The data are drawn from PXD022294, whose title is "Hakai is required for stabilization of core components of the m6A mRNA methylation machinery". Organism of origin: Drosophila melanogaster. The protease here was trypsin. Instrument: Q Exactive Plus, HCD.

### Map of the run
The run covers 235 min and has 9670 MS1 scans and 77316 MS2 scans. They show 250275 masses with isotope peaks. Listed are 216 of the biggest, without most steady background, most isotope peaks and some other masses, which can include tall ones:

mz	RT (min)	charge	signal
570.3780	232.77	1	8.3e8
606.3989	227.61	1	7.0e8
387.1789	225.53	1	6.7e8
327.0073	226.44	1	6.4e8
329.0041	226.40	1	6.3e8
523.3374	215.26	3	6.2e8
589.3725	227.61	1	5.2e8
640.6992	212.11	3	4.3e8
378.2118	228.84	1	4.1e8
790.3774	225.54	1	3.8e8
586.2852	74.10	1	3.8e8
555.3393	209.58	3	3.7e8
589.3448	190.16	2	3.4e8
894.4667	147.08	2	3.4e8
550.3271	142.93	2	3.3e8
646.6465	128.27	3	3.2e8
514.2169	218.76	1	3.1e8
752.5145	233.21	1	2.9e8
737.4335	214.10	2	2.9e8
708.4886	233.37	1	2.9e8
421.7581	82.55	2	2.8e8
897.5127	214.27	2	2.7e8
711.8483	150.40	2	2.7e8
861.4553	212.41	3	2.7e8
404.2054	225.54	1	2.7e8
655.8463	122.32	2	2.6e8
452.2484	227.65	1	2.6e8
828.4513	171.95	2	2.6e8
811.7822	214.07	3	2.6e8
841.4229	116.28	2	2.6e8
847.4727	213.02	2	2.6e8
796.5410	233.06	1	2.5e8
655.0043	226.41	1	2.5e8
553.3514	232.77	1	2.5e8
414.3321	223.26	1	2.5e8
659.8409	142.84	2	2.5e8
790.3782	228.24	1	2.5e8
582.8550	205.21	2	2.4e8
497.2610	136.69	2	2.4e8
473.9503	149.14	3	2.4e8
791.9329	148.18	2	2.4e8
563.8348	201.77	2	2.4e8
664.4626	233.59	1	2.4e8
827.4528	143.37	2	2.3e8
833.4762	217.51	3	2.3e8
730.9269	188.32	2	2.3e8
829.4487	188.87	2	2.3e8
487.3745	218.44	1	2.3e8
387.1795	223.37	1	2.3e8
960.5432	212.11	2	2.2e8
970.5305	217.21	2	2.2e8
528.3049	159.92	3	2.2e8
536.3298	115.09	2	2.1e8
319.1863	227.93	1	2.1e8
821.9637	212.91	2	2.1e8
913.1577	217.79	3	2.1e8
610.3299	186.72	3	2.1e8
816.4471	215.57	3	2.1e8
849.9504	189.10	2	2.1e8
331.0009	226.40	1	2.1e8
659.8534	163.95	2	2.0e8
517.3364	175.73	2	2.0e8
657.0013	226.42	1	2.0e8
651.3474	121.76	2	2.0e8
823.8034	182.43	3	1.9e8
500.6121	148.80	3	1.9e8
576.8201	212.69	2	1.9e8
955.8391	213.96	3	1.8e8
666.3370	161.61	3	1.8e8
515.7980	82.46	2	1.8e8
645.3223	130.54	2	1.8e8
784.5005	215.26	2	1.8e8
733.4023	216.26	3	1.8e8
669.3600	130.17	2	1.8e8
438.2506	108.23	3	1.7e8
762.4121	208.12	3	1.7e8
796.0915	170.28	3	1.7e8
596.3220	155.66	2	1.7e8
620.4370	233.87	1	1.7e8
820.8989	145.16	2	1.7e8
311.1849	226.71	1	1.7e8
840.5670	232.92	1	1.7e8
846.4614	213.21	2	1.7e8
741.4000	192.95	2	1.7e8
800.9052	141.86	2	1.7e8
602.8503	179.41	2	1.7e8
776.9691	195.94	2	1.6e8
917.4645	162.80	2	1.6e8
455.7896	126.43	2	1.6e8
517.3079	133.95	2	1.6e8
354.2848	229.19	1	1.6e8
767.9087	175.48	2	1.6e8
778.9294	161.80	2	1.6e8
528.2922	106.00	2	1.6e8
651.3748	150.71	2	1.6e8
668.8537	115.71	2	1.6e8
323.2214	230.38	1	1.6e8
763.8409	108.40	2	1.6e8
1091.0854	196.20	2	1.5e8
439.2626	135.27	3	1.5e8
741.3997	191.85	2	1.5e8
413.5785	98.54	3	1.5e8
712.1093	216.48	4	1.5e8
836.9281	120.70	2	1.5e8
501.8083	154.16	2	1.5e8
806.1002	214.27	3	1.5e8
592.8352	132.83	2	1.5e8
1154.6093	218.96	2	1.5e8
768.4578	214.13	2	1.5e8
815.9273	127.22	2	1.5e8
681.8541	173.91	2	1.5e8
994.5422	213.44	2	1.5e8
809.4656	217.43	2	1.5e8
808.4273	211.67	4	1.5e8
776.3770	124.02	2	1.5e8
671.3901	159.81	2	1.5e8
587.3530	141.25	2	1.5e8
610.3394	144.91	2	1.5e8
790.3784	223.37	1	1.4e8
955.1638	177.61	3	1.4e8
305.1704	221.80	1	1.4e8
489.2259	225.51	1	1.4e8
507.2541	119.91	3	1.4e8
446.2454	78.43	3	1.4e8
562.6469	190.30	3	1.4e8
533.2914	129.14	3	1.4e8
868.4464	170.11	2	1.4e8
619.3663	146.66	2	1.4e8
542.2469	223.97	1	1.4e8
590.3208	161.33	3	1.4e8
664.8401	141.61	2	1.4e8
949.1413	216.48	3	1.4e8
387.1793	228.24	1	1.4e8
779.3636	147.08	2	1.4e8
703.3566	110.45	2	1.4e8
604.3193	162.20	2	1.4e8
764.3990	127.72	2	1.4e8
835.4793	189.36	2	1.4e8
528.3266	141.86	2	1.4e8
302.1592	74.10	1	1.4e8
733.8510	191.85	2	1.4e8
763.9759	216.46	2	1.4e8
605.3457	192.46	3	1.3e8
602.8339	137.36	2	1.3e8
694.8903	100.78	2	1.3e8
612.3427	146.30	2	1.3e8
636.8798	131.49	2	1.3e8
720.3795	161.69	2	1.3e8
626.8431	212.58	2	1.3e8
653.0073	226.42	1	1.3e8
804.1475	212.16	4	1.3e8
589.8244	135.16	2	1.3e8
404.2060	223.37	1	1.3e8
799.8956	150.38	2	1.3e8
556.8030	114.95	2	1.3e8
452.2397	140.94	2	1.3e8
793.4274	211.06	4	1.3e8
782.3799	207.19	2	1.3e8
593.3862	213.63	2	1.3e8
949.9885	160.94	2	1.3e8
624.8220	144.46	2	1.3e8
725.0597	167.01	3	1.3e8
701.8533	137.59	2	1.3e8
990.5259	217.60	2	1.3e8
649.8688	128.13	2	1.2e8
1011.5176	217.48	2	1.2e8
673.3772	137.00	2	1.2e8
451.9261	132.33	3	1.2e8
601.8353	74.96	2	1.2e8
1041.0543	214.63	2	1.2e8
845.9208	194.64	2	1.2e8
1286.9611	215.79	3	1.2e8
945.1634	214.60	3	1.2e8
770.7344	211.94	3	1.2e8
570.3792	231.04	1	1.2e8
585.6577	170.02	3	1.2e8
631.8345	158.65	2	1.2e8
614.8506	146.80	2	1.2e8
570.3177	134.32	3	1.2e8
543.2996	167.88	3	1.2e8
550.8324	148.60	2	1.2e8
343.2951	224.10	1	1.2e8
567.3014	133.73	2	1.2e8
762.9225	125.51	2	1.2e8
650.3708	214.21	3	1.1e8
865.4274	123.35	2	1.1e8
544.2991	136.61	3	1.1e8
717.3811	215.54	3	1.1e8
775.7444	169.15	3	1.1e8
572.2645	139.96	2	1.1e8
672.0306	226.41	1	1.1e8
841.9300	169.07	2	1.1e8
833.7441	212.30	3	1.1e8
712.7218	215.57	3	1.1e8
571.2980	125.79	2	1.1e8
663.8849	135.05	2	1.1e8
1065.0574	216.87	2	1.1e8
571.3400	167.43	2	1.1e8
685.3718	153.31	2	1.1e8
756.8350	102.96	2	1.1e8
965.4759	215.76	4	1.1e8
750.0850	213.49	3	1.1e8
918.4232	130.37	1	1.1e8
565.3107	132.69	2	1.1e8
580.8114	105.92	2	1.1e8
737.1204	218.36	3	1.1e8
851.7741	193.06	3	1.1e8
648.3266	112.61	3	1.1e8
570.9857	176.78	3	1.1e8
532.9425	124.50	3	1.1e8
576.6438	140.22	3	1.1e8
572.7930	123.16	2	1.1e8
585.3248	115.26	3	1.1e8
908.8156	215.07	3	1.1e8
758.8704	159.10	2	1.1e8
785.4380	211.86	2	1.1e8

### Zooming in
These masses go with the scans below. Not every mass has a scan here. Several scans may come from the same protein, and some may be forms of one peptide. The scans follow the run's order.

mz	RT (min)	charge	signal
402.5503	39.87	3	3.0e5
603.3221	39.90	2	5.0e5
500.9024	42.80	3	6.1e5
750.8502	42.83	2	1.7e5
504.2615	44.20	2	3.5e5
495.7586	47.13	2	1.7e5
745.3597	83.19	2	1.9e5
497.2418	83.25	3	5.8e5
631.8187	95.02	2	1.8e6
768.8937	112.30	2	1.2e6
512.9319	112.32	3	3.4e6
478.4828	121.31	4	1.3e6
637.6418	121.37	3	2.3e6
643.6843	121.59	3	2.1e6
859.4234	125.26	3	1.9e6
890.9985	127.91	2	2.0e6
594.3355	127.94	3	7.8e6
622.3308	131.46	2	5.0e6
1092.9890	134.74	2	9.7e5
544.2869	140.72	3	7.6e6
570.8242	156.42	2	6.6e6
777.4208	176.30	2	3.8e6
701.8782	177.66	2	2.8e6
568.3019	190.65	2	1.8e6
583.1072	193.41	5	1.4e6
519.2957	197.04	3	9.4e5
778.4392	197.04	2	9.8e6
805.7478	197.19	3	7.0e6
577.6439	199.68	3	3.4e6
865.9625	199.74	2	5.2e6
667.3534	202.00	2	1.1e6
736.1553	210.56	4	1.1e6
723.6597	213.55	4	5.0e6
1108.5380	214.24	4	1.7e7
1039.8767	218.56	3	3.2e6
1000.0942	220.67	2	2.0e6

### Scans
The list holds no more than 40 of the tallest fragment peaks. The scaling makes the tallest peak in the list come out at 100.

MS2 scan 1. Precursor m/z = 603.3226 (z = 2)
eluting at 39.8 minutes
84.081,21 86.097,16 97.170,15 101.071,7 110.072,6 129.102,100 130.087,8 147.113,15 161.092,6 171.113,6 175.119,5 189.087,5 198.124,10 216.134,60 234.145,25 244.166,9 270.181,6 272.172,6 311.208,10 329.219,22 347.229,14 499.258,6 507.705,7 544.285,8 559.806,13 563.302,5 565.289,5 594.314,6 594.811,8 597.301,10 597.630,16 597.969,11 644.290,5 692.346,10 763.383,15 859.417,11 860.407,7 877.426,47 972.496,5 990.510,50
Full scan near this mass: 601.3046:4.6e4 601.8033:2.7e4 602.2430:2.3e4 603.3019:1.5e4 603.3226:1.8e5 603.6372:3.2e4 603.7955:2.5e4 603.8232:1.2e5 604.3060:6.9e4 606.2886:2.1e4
Annotated peaks:
147.113  y1 +K
234.145  y2 +S
347.229  y3 +I
563.302  y5 +TD
692.346  y6 +E
763.383  y7 +A
877.426  y8 +N
990.510  y9 +I
559.806  y10++ +K
216.134  b2 +SK
329.219  b3 +I
859.417  b8
972.496  b9 +I
129.102  y1-H2O
130.087  y1-NH3
860.407  y8-NH3
198.124  b2-H2O
311.208  b3-H2O
594.314  precursor-H2O++
594.811  precursor-NH3++
84.081  imm K-NH3
86.097  imm L/I
Best candidate: SKINAETDISK (confident, 99%)

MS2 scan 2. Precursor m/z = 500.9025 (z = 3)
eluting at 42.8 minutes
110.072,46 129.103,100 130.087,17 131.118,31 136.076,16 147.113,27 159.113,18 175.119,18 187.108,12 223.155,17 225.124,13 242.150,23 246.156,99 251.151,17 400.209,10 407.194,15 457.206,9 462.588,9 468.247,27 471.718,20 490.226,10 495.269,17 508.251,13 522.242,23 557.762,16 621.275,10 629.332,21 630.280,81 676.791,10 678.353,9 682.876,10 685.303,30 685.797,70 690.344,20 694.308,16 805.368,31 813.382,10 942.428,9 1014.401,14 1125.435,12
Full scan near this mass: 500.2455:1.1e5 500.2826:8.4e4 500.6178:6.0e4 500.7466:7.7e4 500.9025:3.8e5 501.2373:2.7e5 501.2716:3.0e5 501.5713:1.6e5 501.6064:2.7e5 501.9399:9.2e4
Annotated peaks:
175.119  y1 +R
246.156  y2 +A
490.226  y4 +ED
690.344  y6 +SI
805.368  y7 +D
942.428  y8 +H
471.718  y8++
522.242  y9++ +T
630.280  y11++ +SE
694.308  y12++ +Q
242.150  b2 +IQ
621.275  y11-H2O++
685.303  y12-H2O++
685.797  y12-NH3++
225.124  b2-NH3
110.072  imm H
Best candidate: IQSETHDSIEDAR (confident, 99%)

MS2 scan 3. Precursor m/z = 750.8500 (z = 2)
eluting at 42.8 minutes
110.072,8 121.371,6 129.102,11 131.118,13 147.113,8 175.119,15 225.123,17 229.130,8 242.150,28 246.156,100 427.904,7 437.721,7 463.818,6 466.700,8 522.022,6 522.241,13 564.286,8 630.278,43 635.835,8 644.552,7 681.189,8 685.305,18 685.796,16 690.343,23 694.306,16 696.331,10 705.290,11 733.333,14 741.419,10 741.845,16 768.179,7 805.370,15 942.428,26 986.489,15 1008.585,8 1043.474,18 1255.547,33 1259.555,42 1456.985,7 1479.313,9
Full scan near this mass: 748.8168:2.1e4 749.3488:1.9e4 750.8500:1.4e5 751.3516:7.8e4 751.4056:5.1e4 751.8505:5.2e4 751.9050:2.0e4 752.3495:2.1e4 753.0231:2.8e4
The same neutral mass as scan 2, at another charge and at about the same time. The peaks in common include scan 2's y1, y2, y6, y7, y8, y9++, y11++ and y12++.
Annotated peaks:
175.119  y1 +R
246.156  y2 +A
690.343  y6
805.370  y7 +D
942.428  y8 +H
1043.474  y9 +T
522.241  y9++
1259.555  y11 +SE
630.278  y11++
694.306  y12++ +Q
242.150  b2 +IQ
696.331  b6
1255.547  b11
229.130  y2-NH3
685.305  y12-H2O++
685.796  y12-NH3++
225.123  b2-NH3
741.845  precursor-H2O++
110.072  imm H
Best candidate: IQSETHDSIEDAR (confident, 99%)

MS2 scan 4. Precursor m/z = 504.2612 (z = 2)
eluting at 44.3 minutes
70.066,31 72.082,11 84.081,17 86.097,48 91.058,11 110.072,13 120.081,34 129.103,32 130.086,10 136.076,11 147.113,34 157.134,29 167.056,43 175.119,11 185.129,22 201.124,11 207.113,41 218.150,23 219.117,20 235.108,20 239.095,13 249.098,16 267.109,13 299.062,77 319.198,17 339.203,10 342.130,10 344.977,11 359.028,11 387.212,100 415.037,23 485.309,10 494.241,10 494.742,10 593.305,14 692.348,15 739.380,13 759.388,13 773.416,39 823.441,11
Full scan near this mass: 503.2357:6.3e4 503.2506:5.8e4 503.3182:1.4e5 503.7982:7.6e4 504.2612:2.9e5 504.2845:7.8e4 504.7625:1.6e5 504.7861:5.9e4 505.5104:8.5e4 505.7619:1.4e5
Annotated peaks:
147.113  y1 +K
773.416  y7
387.212  y7++
235.108  b2 +FS
129.103  y1-H2O
130.086  y1-NH3
207.113  a2
70.066  imm P
72.082  imm V
84.081  imm K-NH3
120.081  imm F
Best candidate: FSPTNQSVK (probable, 85%)

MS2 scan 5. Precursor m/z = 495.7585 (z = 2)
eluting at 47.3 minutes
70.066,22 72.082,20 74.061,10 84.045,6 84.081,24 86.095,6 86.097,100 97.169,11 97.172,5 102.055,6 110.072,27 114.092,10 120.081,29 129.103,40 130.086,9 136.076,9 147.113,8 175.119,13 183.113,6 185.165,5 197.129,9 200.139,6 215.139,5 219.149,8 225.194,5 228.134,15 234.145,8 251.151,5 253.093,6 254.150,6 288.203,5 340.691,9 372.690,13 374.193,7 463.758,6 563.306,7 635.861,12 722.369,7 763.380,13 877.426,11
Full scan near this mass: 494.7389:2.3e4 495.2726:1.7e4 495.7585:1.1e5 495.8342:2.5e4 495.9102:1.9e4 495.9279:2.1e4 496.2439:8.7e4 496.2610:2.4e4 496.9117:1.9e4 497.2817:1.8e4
Compared with scan 1, this peptide measures about 215.13 Da lighter. Shared peaks include scan 1's y1, y2, y5, y7 and y8.
Annotated peaks:
147.113  y1 +K
234.145  y2 +S
563.306  y5 +TDI
763.380  y7 +AE
877.426  y8 +N
228.134  b2 +IN
129.103  y1-H2O
130.086  y1-NH3
200.139  a2
74.061  imm T
84.045  imm E-H2O
84.081  imm K-NH3
86.097  imm L/I
102.055  imm E
Best candidate: INAETDISK (confident, 99%)

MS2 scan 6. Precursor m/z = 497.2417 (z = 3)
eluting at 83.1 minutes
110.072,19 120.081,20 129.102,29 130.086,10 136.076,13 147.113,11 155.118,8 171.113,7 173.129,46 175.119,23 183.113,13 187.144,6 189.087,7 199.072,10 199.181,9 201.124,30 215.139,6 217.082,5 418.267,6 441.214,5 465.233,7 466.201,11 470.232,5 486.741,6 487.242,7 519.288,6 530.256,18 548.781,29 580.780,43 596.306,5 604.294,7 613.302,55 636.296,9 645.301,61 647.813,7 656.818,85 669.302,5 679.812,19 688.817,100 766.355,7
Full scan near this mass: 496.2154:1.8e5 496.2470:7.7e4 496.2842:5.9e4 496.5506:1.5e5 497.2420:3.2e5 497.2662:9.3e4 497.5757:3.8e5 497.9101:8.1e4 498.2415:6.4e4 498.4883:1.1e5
Annotated peaks:
175.119  y1 +R
669.302  y5
486.741  y7++ +FR
530.256  y8++ +S
580.780  y9++ +T
645.301  y10++ +E
688.817  y11++ +S
201.124  b2 +LS
548.781  y9-CH4SO++
613.302  y10-CH4SO++
636.296  y10-H2O++
656.818  y11-CH4SO++
679.812  y11-H2O++
183.113  b2-H2O
173.129  a2
189.087  internal TS
199.072  internal SE-H2O
217.082  internal SE
120.081  imm F
136.076  imm Y
487.242  y7++ iso1
Best candidate: LSETSFRPM(ox)YSR (confident, 99%)

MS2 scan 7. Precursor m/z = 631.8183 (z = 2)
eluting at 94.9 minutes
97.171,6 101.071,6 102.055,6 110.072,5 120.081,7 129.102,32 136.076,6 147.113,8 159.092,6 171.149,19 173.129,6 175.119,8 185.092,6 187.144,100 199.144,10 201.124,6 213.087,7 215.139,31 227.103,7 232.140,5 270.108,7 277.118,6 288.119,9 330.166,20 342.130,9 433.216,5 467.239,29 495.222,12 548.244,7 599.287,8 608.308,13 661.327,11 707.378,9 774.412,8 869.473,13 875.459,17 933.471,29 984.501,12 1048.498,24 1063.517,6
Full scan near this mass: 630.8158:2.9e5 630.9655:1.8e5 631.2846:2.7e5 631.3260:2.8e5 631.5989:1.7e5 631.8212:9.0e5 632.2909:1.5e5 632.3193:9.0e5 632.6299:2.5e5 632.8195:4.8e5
Annotated peaks:
147.113  y1 +K
495.222  y4 +SNM(ox)
608.308  y5 +L
707.378  y6 +V
933.471  y8 +PE
467.239  y8++
1048.498  y9 +D
215.139  b2 +TI
330.166  b3 +D
129.102  y1-H2O
277.118  y2-NH3
869.473  y8-CH4SO
984.501  y9-CH4SO
187.144  a2
173.129  internal LS-CO
185.092  internal DP-CO
201.124  internal LS
213.087  internal DP
227.103  internal PE
342.130  internal DPE
102.055  imm E
Best candidate: TIDPEVLSNM(ox)K (confident, 99%)

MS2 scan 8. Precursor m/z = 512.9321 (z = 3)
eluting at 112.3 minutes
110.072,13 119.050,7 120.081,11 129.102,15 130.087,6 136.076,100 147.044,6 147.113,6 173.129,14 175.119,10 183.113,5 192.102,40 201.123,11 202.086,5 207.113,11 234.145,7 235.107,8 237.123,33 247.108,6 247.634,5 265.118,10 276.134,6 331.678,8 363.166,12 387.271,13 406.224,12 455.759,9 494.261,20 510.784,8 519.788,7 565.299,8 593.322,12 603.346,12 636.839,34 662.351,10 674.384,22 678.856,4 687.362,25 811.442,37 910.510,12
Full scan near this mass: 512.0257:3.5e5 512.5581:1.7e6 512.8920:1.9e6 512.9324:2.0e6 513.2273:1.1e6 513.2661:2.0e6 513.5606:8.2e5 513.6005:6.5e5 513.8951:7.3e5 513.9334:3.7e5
Annotated peaks:
175.119  y1 +R
387.271  y3 +IV
603.346  y5 +TD
674.384  y6 +A
811.442  y7 +H
406.224  y7++
910.510  y8 +V
455.759  y8++
519.788  y9++ +Q
593.322  y10++ +F
636.839  y11++ +S
687.362  y12++ +T
265.118  b2 +YT
510.784  y9-H2O++
678.856  y12-NH3++
247.108  b2-H2O
237.123  a2
207.113  internal SF-CO
235.107  internal SF
276.134  internal FQ
363.166  internal SFQ
110.072  imm H
120.081  imm F
136.076  imm Y
Best candidate: YTSFQVHATDIVR (confident, 99%)

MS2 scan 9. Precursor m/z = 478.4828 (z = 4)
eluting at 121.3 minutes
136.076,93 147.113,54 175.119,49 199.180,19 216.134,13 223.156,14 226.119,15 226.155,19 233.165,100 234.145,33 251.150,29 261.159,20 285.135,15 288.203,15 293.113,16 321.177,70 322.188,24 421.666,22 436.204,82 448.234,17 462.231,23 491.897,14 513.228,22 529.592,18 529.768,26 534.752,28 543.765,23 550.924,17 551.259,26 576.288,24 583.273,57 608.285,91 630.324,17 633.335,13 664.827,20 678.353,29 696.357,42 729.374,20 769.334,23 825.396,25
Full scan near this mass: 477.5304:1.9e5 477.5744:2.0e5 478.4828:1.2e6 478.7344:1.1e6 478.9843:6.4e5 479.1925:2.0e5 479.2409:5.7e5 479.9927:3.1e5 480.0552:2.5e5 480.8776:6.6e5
Annotated peaks:
147.113  y1 +K
234.145  y2 +S
321.177  y3 +S
436.204  y4 +D
583.273  y5 +F
696.357  y6 +I
825.396  y7 +E
769.334  y12++
513.228  y12+++
550.924  y13+++ +L
261.159  b2 +FI
462.231  b7++
543.765  b8++ +Y
608.285  b9++ +E
664.827  b10++ +I
216.134  y2-H2O
233.165  a2
223.156  internal LH-CO
251.150  internal LH
293.113  internal YE
136.076  imm Y
551.259  y13+++ iso1
Best candidate: FILHQM(ox)HYEIFDSSK (confident, 99%)

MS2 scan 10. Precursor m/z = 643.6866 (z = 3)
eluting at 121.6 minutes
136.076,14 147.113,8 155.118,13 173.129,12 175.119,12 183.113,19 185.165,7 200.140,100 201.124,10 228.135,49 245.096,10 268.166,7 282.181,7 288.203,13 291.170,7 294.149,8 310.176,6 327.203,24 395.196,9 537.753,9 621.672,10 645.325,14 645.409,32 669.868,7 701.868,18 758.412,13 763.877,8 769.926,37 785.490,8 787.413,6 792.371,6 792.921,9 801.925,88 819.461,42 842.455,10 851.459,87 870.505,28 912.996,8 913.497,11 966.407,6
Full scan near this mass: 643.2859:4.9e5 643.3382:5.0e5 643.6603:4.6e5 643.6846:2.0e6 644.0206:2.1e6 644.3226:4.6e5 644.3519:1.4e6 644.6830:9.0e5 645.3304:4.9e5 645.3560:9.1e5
Annotated peaks:
147.113  y1 +K
294.149  y2 +M(ox)
395.196  y3 +T
792.371  y6 +PYH
645.325  y10++
701.868  y11++ +I
758.412  y12++ +L
801.925  y13++ +S
851.459  y14++ +V
228.135  b2 +NL
327.203  b3 +V
669.868  y11-CH4SO++
769.926  y13-CH4SO++
792.921  y13-H2O++
819.461  y14-CH4SO++
842.455  y14-H2O++
310.176  b3-NH3
200.140  a2
173.129  internal SL-CO
183.113  internal SL-H2O
201.124  internal SL
136.076  imm Y
Best candidate: NLVSLINVQRPYHTM(ox)K (confident, 99%)

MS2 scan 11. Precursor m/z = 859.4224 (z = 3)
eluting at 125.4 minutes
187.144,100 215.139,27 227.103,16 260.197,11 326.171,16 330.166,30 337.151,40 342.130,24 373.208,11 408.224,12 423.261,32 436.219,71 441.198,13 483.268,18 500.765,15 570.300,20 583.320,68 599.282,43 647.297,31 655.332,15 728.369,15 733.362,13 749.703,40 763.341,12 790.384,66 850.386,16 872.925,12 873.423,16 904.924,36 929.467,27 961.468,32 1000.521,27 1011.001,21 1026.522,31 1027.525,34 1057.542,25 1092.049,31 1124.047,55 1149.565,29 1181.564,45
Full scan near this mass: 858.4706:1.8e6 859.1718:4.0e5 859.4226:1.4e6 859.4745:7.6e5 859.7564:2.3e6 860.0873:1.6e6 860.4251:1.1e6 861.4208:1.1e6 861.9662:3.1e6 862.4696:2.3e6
Against scan 7, the neutral mass is about 1313.62 Da heavier. Shared peaks include that scan's b2 and b3. Moved by the same mass, divided by the ion's charge: that scan's y8++ to 1124.047 (y20++ here).
Annotated peaks:
483.268  y4
570.300  y5 +S
733.362  y6 +Y
790.384  y7 +G
1000.521  y9 +PI
500.765  y9++
1057.542  y10 +G
904.924  y16++
961.468  y17++ +L
1011.001  y18++ +V
1124.047  y20++ +PE
749.703  y20+++
1181.564  y21++ +D
215.139  b2 +TI
330.166  b3 +D
655.332  b6 +PEV
872.925  y16-CH4SO++
929.467  y17-CH4SO++
1092.049  y20-CH4SO++
1149.565  y21-CH4SO++
187.144  a2
227.103  internal PE
326.171  internal IDP
342.130  internal DPE
441.198  internal DPEV
873.423  y16-CH4SO++ iso1
Best candidate: TIDPEVLSNM(ox)KM(ox)QGPIGYSPNPR (confident, 99%)

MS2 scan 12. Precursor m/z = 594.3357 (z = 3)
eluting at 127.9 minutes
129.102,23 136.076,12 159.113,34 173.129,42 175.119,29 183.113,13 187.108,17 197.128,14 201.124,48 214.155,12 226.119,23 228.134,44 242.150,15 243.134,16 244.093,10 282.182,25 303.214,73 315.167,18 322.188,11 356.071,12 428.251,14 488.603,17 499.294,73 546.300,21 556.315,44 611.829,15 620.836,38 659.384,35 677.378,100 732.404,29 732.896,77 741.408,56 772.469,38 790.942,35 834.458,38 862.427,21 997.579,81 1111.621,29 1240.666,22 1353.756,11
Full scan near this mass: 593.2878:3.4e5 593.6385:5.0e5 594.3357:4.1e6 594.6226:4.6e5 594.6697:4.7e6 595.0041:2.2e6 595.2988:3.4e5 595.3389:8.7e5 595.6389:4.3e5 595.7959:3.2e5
Annotated peaks:
175.119  y1 +R
303.214  y2 +K
546.300  y4 +QD
659.384  y5 +L
772.469  y6 +L
997.579  y8 +PQ
499.294  y8++
1111.621  y9 +N
556.315  y9++
1240.666  y10 +E
620.836  y10++
1353.756  y11 +L
677.378  y11++
741.408  y12++ +Q
790.942  y13++ +V
834.458  y14++ +S
201.124  b2 +LS
428.251  b4 +VQ
611.829  y10-H2O++
732.404  y12-H2O++
732.896  y12-NH3++
183.113  b2-H2O
282.182  b3-H2O
173.129  a2
159.113  internal SV-CO
187.108  internal SV
214.155  internal QL-CO
226.119  internal PQ
228.134  internal VQ
242.150  internal QL
243.134  internal LE
244.093  internal EN
315.167  internal SVQ
Best candidate: LSVQLENPQLLQDKR (confident, 99%)

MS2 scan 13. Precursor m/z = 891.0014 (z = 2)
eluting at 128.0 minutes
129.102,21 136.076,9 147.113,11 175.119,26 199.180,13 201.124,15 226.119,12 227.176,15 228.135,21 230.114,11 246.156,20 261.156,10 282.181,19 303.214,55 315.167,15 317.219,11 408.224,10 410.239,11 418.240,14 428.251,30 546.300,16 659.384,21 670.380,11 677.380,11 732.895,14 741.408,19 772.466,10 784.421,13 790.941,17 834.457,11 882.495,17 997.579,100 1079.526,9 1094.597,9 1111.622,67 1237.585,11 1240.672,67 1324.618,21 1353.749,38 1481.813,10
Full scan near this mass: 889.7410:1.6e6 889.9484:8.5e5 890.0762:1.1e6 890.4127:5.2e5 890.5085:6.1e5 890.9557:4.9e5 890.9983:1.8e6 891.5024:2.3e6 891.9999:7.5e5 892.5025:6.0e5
The same neutral mass as scan 12, in a different charge state and at about the same time. Recurring here: scan 12's y8, y9, y10, y11, y11++, y12++, y13++ and y14++.
Annotated peaks:
175.119  y1 +R
303.214  y2 +K
418.240  y3 +D
546.300  y4 +Q
659.384  y5 +L
772.466  y6 +L
997.579  y8 +PQ
1111.622  y9 +N
1240.672  y10 +E
1353.749  y11 +L
677.380  y11++
1481.813  y12 +Q
741.408  y12++
790.941  y13++ +V
834.457  y14++ +S
201.124  b2 +LS
428.251  b4 +VQ
670.380  b6 +LE
784.421  b7 +N
1094.597  y9-NH3
732.895  y12-NH3++
282.181  b3-H2O
410.239  b4-H2O
882.495  precursor-NH3++
199.180  internal LL-CO
226.119  internal PQ
227.176  internal LL
228.135  internal VQ
315.167  internal SVQ
Best candidate: LSVQLENPQLLQDKR (confident, 99%)

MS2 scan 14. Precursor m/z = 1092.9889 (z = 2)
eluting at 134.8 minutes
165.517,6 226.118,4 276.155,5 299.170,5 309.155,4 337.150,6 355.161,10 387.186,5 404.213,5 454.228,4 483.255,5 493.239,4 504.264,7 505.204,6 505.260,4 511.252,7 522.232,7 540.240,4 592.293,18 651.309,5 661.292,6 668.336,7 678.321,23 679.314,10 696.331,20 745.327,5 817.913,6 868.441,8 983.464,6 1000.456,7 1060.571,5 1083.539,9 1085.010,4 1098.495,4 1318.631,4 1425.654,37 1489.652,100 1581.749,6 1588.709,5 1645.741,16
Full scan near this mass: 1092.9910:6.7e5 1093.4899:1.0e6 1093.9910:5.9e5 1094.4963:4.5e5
Annotated peaks:
276.155  y2 +EK
404.213  y3 +Q
505.260  y4 +T
592.293  y5 +S
868.441  y7 +YI
983.464  y8 +D
1098.495  y9 +D
1489.652  y12 +PFM(ox)
745.327  y12++
1588.709  y13 +V
1645.741  y14 +G
1000.456  y18++
540.240  b6
696.331  b8 +GV
387.186  y3-NH3
1425.654  y12-CH4SO
1581.749  y14-CH4SO
522.232  b6-H2O
678.321  b8-H2O
668.336  a8
226.118  internal GPA
355.161  internal GPAE
454.228  internal PAEGV
Best candidate: GQGPAEGVPFM(ox)DDYISTQEK (confident, 99%)

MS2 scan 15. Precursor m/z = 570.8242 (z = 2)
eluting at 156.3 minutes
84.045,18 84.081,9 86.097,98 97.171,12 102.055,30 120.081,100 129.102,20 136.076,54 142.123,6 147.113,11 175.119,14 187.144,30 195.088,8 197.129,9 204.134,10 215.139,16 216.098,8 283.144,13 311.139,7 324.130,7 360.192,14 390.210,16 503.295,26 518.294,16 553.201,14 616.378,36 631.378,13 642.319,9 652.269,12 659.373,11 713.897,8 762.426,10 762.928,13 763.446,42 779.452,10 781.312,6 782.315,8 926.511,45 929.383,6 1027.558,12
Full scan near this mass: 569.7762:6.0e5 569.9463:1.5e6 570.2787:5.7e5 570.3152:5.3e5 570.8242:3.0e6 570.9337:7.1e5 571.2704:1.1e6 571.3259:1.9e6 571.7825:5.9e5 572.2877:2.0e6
Annotated peaks:
175.119  y1 +R
390.210  y3 +TN
503.295  y4 +L
616.378  y5 +L
763.446  y6 +F
926.511  y7 +Y
1027.558  y8 +T
215.139  b2 +LT
197.129  b2-H2O
360.192  b3-H2O
187.144  a2
216.098  internal TN
283.144  internal YF-CO
311.139  internal YF
86.097  imm L/I
120.081  imm F
136.076  imm Y
Best candidate: LTYFLLTNR (confident, 99%)

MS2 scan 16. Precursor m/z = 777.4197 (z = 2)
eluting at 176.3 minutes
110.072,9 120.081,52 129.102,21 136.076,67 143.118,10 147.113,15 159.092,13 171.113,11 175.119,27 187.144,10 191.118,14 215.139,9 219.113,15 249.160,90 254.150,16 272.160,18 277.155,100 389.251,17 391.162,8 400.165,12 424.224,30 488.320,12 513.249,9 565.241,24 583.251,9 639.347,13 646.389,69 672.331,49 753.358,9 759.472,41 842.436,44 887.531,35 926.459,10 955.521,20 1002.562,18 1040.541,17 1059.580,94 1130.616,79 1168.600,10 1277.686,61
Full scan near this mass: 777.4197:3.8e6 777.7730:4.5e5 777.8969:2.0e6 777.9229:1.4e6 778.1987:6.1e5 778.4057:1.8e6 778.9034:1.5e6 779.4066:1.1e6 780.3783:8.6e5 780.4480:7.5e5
Annotated peaks:
175.119  y1 +R
389.251  y3 +TL
488.320  y4 +V
646.389  y6 +GT
759.472  y7 +L
887.531  y8 +Q
1002.562  y9 +D
1059.580  y10 +G
1130.616  y11 +A
1277.686  y12 +F
639.347  y12++
277.155  b2 +YL
424.224  b3 +F
249.160  a2
143.118  internal LG-CO
171.113  internal LG
187.144  internal TL-CO
191.118  internal FA-CO
215.139  internal TL
219.113  internal FA
254.150  internal LGT-H2O
272.160  internal LGT
391.162  internal FAGD
120.081  imm F
136.076  imm Y
Best candidate: YLFAGDQLGTVTLR (confident, 99%)

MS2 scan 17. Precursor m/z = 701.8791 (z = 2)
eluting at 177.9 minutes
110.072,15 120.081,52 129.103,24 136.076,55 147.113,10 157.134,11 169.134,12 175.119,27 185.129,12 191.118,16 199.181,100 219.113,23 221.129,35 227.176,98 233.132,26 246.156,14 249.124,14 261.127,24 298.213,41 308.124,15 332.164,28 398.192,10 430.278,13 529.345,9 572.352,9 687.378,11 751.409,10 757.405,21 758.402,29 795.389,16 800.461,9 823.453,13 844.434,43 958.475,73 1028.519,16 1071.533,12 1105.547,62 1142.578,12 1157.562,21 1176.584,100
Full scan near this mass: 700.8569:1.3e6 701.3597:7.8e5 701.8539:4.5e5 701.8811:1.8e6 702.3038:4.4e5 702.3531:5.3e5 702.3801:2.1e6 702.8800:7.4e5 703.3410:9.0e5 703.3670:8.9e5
Annotated peaks:
175.119  y1 +R
246.156  y2 +A
430.278  y4 +AI
529.345  y5 +V
757.405  y6 +C(nem)
844.434  y7 +S
958.475  y8 +N
1105.547  y9 +F
1176.584  y10 +A
227.176  b2 +IL
298.213  b3 +A
199.181  a2
157.134  internal LA-CO
185.129  internal LA
191.118  internal AF-CO
219.113  internal AF
120.081  imm F
Best candidate: ILAFNSC(nem)VAIAR (confident, 99%)

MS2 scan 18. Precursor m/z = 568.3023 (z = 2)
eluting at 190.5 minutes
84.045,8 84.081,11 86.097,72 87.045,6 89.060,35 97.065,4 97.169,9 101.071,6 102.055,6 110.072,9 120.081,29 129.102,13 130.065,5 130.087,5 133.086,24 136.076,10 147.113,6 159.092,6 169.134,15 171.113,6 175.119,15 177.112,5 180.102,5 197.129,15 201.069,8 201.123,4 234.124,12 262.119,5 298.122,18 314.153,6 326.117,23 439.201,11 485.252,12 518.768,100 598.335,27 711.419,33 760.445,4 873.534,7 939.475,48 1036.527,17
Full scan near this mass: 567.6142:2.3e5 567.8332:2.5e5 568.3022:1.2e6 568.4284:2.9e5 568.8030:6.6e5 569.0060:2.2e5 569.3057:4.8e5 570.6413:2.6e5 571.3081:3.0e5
Annotated peaks:
175.119  y1 +R
485.252  y3 +FY
598.335  y4 +L
711.419  y5 +I
939.475  y6 +C(nem)
1036.527  y7 +P
518.768  y7++
197.129  b2 +VP
169.134  a2
298.122  internal PC(nem)-CO
326.117  internal PC(nem)
439.201  internal PC(nem)I
86.097  imm L/I
120.081  imm F
136.076  imm Y
Best candidate: VPC(nem)ILFYR (confident, 99%)

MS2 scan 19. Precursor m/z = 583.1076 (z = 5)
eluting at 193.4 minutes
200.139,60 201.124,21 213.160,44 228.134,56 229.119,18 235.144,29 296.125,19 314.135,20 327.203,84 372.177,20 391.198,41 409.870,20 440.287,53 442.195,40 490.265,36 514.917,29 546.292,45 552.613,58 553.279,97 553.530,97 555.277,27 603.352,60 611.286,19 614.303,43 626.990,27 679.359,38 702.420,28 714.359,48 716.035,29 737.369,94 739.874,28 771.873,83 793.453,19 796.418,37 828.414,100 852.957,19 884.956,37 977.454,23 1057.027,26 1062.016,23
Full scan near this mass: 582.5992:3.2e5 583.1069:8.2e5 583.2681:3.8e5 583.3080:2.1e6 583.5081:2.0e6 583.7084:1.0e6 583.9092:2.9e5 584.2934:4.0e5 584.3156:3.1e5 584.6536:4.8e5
Annotated peaks:
546.292  y4
977.454  y7 +FHM(ox)
614.303  y9++ +HL
409.870  y9+++
714.359  y11++ +TV
771.873  y12++ +D
514.917  y12+++
828.414  y13++ +I
552.613  y13+++
884.956  y14++ +I
1057.027  y17++ +SEQ
737.369  y18+++ +P
213.160  b2 +VI
327.203  b3 +N
440.287  b4 +I
603.352  b5 +Y
702.420  b6 +V
739.874  y12-CH4SO++
796.418  y13-CH4SO++
852.957  y14-CH4SO++
200.139  internal IN-CO
201.124  internal TV
228.134  internal IN
229.119  internal ID
296.125  internal PSE-H2O
314.135  internal PSE
372.177  internal PHH
391.198  internal NIY
442.195  internal PSEQ
490.265  internal NIYV
555.277  internal PSEQI
Best candidate: VINIYVPSEQIIDTVHLFHM(ox)PHHR (confident, 99%)

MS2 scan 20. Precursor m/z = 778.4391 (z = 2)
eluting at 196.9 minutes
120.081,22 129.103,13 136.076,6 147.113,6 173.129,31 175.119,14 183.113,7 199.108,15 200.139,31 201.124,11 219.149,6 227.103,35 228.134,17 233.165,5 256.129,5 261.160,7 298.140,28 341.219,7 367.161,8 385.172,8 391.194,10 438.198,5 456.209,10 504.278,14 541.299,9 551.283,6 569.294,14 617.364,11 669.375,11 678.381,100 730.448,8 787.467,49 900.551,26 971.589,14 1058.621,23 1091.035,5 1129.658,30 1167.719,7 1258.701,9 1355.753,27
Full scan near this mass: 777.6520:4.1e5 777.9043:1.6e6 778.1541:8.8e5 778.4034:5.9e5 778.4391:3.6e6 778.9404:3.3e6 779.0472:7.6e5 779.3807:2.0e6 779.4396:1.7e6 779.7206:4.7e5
Annotated peaks:
175.119  y1 +R
391.194  y3 +TD
504.278  y4 +L
617.364  y5 +I
730.448  y6 +L
787.467  y7 +G
900.551  y8 +L
971.589  y9 +A
1058.621  y10 +S
1129.658  y11 +A
1258.701  y12 +E
1355.753  y13 +P
678.381  y13++
201.124  b2 +TV
669.375  y13-H2O++
183.113  b2-H2O
173.129  a2
199.108  internal PE-CO
227.103  internal PE
298.140  internal PEA
385.172  internal PEAS
456.209  internal PEASA
569.294  internal PEASAL
Best candidate: TVPEASALGLILTDR (confident, 99%)

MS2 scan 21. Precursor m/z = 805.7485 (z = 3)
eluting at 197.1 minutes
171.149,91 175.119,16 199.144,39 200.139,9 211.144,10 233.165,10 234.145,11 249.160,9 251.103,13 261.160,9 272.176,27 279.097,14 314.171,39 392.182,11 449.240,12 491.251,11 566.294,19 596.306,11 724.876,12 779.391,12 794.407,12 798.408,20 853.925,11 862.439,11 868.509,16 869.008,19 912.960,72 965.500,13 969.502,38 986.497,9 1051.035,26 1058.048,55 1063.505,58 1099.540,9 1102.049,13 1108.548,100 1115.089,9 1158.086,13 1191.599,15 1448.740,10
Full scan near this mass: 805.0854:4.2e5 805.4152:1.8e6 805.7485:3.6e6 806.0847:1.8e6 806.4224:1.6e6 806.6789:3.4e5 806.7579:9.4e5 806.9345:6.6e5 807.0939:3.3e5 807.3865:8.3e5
Annotated peaks:
234.145  y2 +SK
566.294  y5 +ANF
794.407  y7 +LD
1063.505  y10 +PGD
1191.599  y11 +K
596.306  y11++
1448.740  y14 +SGI
724.876  y14++
798.408  y15++ +F
862.439  y16++ +Q
912.960  y17++ +T
969.502  y18++ +L
1051.035  y19++ +Y
1108.548  y20++ +D
1158.086  y21++ +V
199.144  b2 +VV
314.171  b3 +D
853.925  y16-NH3++
1099.540  y20-H2O++
171.149  a2
251.103  internal DY-CO
279.097  internal DY
392.182  internal DYL
491.251  internal VDYL
Best candidate: VVDYLTQFSGIKPGDLDANFSK picked at isotope +1 (confident, 99%)

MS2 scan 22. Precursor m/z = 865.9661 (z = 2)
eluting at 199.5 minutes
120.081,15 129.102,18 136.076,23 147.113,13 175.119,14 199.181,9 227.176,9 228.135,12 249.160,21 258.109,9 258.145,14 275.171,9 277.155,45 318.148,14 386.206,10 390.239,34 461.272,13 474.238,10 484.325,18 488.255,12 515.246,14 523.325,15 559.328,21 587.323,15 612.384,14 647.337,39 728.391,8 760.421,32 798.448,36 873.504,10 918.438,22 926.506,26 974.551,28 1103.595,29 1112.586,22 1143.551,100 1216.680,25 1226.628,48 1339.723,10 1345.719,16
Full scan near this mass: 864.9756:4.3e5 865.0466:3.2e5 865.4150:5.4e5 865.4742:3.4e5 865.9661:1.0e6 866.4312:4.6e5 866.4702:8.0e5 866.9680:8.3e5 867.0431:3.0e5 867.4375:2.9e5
Annotated peaks:
147.113  y1 +K
275.171  y2 +Q
461.272  y4 +SV
647.337  y6 +GE
760.421  y7 +L
873.504  y8 +I
974.551  y9 +T
1103.595  y10 +E
1216.680  y11 +L
1345.719  y12 +E
258.145  b3 +TGV
386.206  b4 +Q
515.246  b5 +E
129.102  y1-H2O
728.391  y13-H2O++
Best candidate: TGVQELETILGESVQK (confident, 99%)

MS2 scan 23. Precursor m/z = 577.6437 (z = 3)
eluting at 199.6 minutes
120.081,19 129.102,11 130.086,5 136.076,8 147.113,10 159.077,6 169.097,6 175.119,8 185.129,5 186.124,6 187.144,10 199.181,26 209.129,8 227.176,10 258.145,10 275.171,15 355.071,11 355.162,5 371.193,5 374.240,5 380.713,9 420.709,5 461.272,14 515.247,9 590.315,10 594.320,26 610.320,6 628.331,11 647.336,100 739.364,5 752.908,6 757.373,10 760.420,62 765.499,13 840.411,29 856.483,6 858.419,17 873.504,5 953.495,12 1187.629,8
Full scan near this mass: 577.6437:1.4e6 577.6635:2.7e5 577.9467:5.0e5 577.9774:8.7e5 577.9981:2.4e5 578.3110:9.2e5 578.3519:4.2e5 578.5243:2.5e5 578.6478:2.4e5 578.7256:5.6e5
Same neutral mass as scan 22, at another charge and at about the same time. The peaks in common include scan 22's b3, b5, y1, y2, y4, y6, y7 and y8.
Annotated peaks:
147.113  y1 +K
275.171  y2 +Q
374.240  y3 +V
461.272  y4 +S
590.315  y5 +E
647.336  y6 +G
760.420  y7 +L
380.713  y7++
873.504  y8 +I
159.077  b2 +TG
258.145  b3 +V
515.247  b5 +QE
628.331  b6 +L
757.373  b7 +E
858.419  b8 +T
129.102  y1-H2O
130.086  y1-NH3
856.483  y8-NH3
610.320  b6-H2O
739.364  b7-H2O
840.411  b8-H2O
953.495  b9-H2O
199.181  internal IL-CO
227.176  internal IL
371.193  internal QEL
Best candidate: TGVQELETILGESVQK (confident, 99%)

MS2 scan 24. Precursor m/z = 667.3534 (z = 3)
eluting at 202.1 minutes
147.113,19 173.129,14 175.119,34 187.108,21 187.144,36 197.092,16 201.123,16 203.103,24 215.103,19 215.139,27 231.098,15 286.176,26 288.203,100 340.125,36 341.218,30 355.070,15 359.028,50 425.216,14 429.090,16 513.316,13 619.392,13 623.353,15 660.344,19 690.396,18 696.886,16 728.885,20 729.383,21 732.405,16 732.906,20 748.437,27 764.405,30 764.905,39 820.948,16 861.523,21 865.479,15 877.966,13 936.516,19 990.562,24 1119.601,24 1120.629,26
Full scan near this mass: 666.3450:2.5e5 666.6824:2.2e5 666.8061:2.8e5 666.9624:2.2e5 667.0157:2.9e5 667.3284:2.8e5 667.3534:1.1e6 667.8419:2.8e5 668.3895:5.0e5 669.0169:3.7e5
Annotated peaks:
175.119  y1 +R
288.203  y2 +L
728.885  y11++
764.405  y12++ +A
820.948  y13++ +L
877.966  y14++ +N
696.886  y11-CH4SO++
732.405  y12-CH4SO++
340.125  b3-NH3
660.344  precursor-H2O+++
729.383  y11++ iso1
732.906  y12-CH4SO++ iso1
764.905  y12++ iso1
Best candidate: QNNLAIDRFLM(ox)VYDLR picked at isotope +3 (probable, 85%)

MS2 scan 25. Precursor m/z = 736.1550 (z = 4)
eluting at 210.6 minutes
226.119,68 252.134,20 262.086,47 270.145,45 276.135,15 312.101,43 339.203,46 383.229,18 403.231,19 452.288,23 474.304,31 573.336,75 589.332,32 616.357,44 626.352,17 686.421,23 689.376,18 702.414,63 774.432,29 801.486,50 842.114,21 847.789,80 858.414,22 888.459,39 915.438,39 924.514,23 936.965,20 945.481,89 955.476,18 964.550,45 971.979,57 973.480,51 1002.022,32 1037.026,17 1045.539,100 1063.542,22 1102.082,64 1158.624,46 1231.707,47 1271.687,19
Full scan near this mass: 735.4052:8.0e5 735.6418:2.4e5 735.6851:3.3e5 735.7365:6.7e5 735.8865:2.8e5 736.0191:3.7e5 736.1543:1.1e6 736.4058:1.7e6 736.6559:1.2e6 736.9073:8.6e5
Annotated peaks:
689.376  y11++
774.432  y13++ +GL
888.459  y14++ +C(nem)
945.481  y15++ +N
1002.022  y16++ +I
1045.539  y17++ +S
1102.082  y18++ +L
1158.624  y19++ +I
847.789  y21+++ +PQ
626.352  b6
936.965  y15-NH3++
1037.026  y17-NH3++
270.145  b3-H2O
383.229  b4-H2O
339.203  internal LPQ
452.288  internal LPQI
Best candidate: VTSLPQILSINC(nem)GLNNEKDITFLKR (probable, 90%)

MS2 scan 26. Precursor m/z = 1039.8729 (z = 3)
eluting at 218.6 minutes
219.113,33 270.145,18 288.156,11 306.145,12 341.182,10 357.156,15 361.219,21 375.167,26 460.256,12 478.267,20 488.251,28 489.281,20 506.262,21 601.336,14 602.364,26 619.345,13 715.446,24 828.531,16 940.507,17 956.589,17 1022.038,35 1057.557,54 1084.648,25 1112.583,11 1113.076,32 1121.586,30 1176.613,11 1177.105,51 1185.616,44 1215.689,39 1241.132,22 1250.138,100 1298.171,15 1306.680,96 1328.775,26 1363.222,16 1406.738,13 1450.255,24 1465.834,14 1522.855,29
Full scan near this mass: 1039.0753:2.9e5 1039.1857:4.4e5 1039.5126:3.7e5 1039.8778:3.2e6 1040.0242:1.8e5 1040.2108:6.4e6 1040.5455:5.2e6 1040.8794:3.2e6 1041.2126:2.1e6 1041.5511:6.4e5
Annotated peaks:
361.219  y3 +SVR
489.281  y4 +Q
602.364  y5 +L
715.446  y6 +L
828.531  y7 +L
956.589  y8 +Q
1084.648  y9 +Q
1215.689  y10 +M
1328.775  y11 +L
1465.834  y12 +H
1522.855  y13 +G
940.507  y16++ +DEL
1022.038  y17++ +Y
1057.557  y18++ +A
1121.586  y19++ +Q
1185.616  y20++ +Q
1250.138  y21++ +E
1306.680  y22++ +L
1363.222  y23++ +L
1406.738  y24++ +S
1450.255  y25++ +S
219.113  b2 +AF
306.145  b3 +S
506.262  b5 +SL
619.345  b6 +L
1112.583  y19-H2O++
1113.076  y19-NH3++
1176.613  y20-H2O++
1177.105  y20-NH3++
1241.132  y21-H2O++
1298.171  y22-NH3++
375.167  b4-H2O
488.251  b5-H2O
601.336  b6-H2O
478.267  a5
270.145  internal SSL-H2O
288.156  internal SSL
Best candidate: AFSSLLEQQAYDELGHLMQQLLLQSVR (confident, 99%)

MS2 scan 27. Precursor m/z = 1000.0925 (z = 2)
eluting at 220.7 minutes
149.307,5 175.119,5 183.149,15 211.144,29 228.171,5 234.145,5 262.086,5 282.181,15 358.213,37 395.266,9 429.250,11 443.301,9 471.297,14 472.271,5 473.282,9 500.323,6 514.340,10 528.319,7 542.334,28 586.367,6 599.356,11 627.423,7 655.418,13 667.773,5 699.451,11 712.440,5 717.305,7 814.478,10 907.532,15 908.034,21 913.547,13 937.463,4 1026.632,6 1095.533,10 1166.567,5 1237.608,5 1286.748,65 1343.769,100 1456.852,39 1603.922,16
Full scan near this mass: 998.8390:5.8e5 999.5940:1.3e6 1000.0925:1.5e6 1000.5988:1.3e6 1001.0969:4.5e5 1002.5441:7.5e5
Annotated peaks:
175.119  y1 +R
473.282  y5
586.367  y6 +I
699.451  y7 +I
814.478  y8 +D
913.547  y9 +V
1026.632  y10 +L
1286.748  y12 +PY
1343.769  y13 +G
1456.852  y14 +L
1603.922  y15 +F
907.532  y17++ +PL
282.181  b3 +ALP
395.266  b4 +L
542.334  b5 +F
655.418  b6 +L
712.440  b7 +G
514.340  a5
627.423  a6
183.149  internal LP-CO
211.144  internal LP
358.213  internal PLF
471.297  internal LPLF
528.319  internal PLFLG
908.034  y17++ iso1
Best candidate: ALPLFLGPYLVDIIGGLAR picked at isotope +1 (confident, 99%)

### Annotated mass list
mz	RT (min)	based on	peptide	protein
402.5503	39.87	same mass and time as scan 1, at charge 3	SKINAETDISK	PAN2
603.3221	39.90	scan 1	SKINAETDISK	PAN2
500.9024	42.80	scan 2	IQSETHDSIEDAR	PAN2
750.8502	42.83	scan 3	IQSETHDSIEDAR	PAN2
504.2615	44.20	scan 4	FSPTNQSVK	PAN2
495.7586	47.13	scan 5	INAETDISK	PAN2
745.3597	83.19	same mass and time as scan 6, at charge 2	LSETSFRPM(ox)YSR	Heatr1
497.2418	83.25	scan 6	LSETSFRPM(ox)YSR	Heatr1
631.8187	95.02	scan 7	TIDPEVLSNM(ox)K	PAN2
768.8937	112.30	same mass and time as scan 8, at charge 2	YTSFQVHATDIVR	PAN2
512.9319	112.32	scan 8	YTSFQVHATDIVR	PAN2
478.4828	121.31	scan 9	FILHQM(ox)HYEIFDSSK	PAN2
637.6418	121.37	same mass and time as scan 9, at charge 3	FILHQM(ox)HYEIFDSSK	PAN2
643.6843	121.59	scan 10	NLVSLINVQRPYHTM(ox)K	PAN2
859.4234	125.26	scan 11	TIDPEVLSNM(ox)KM(ox)QGPIGYSPNPR	PAN2
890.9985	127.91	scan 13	LSVQLENPQLLQDKR	Heatr1
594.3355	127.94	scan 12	LSVQLENPQLLQDKR	Heatr1
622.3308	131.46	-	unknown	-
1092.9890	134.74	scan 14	GQGPAEGVPFM(ox)DDYISTQEK	PAN2
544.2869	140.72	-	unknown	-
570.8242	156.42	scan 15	LTYFLLTNR	Heatr1
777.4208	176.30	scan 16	YLFAGDQLGTVTLR	PAN2
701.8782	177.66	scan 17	ILAFNSC(nem)VAIAR	Heatr1
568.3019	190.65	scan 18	VPC(nem)ILFYR	PAN2
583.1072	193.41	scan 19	VINIYVPSEQIIDTVHLFHM(ox)PHHR	PAN2
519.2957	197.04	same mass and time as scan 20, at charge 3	TVPEASALGLILTDR	PAN2
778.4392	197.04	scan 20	TVPEASALGLILTDR	PAN2
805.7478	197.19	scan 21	VVDYLTQFSGIKPGDLDANFSK picked at isotope +1	PAN2
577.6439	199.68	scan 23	TGVQELETILGESVQK	Heatr1
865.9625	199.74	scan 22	TGVQELETILGESVQK	Heatr1
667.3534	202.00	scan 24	QNNLAIDRFLM(ox)VYDLR picked at isotope +3	PAN2
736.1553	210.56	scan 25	VTSLPQILSINC(nem)GLNNEKDITFLKR	PAN2
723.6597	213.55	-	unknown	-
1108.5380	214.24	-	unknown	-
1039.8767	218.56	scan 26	AFSSLLEQQAYDELGHLMQQLLLQSVR	Heatr1
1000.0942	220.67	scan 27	ALPLFLGPYLVDIIGGLAR picked at isotope +1	Heatr1

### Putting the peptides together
- Scans 1, 2, 3, 4, 5, 7, 8, 9, 10, 11, 14, 16, 18, 19, 20, 21, 24 and 25: 17 peptides of PAN2-PAN3 deadenylation complex catalytic subunit PAN2 (PAN2, A1Z7K9). These scans cover residues 96-108, 196-209, 246-261, 416-438, 575-589, 605-619, 665-675, 744-777, 905-920, 957-964, 1076-1117, 1151-1174 and 1190-1202 of its 1241 residues.
- Scans 6, 12, 13, 15, 17, 22, 23, 26 and 27: 7 peptides of HEAT repeat-containing protein 1 homolog (Heatr1, Q9VM75). These scans cover residues 1722-1755, 1786-1812, 1868-1879, 1894-1902, 2034-2045 and 2079-2094 of its 2096 residues.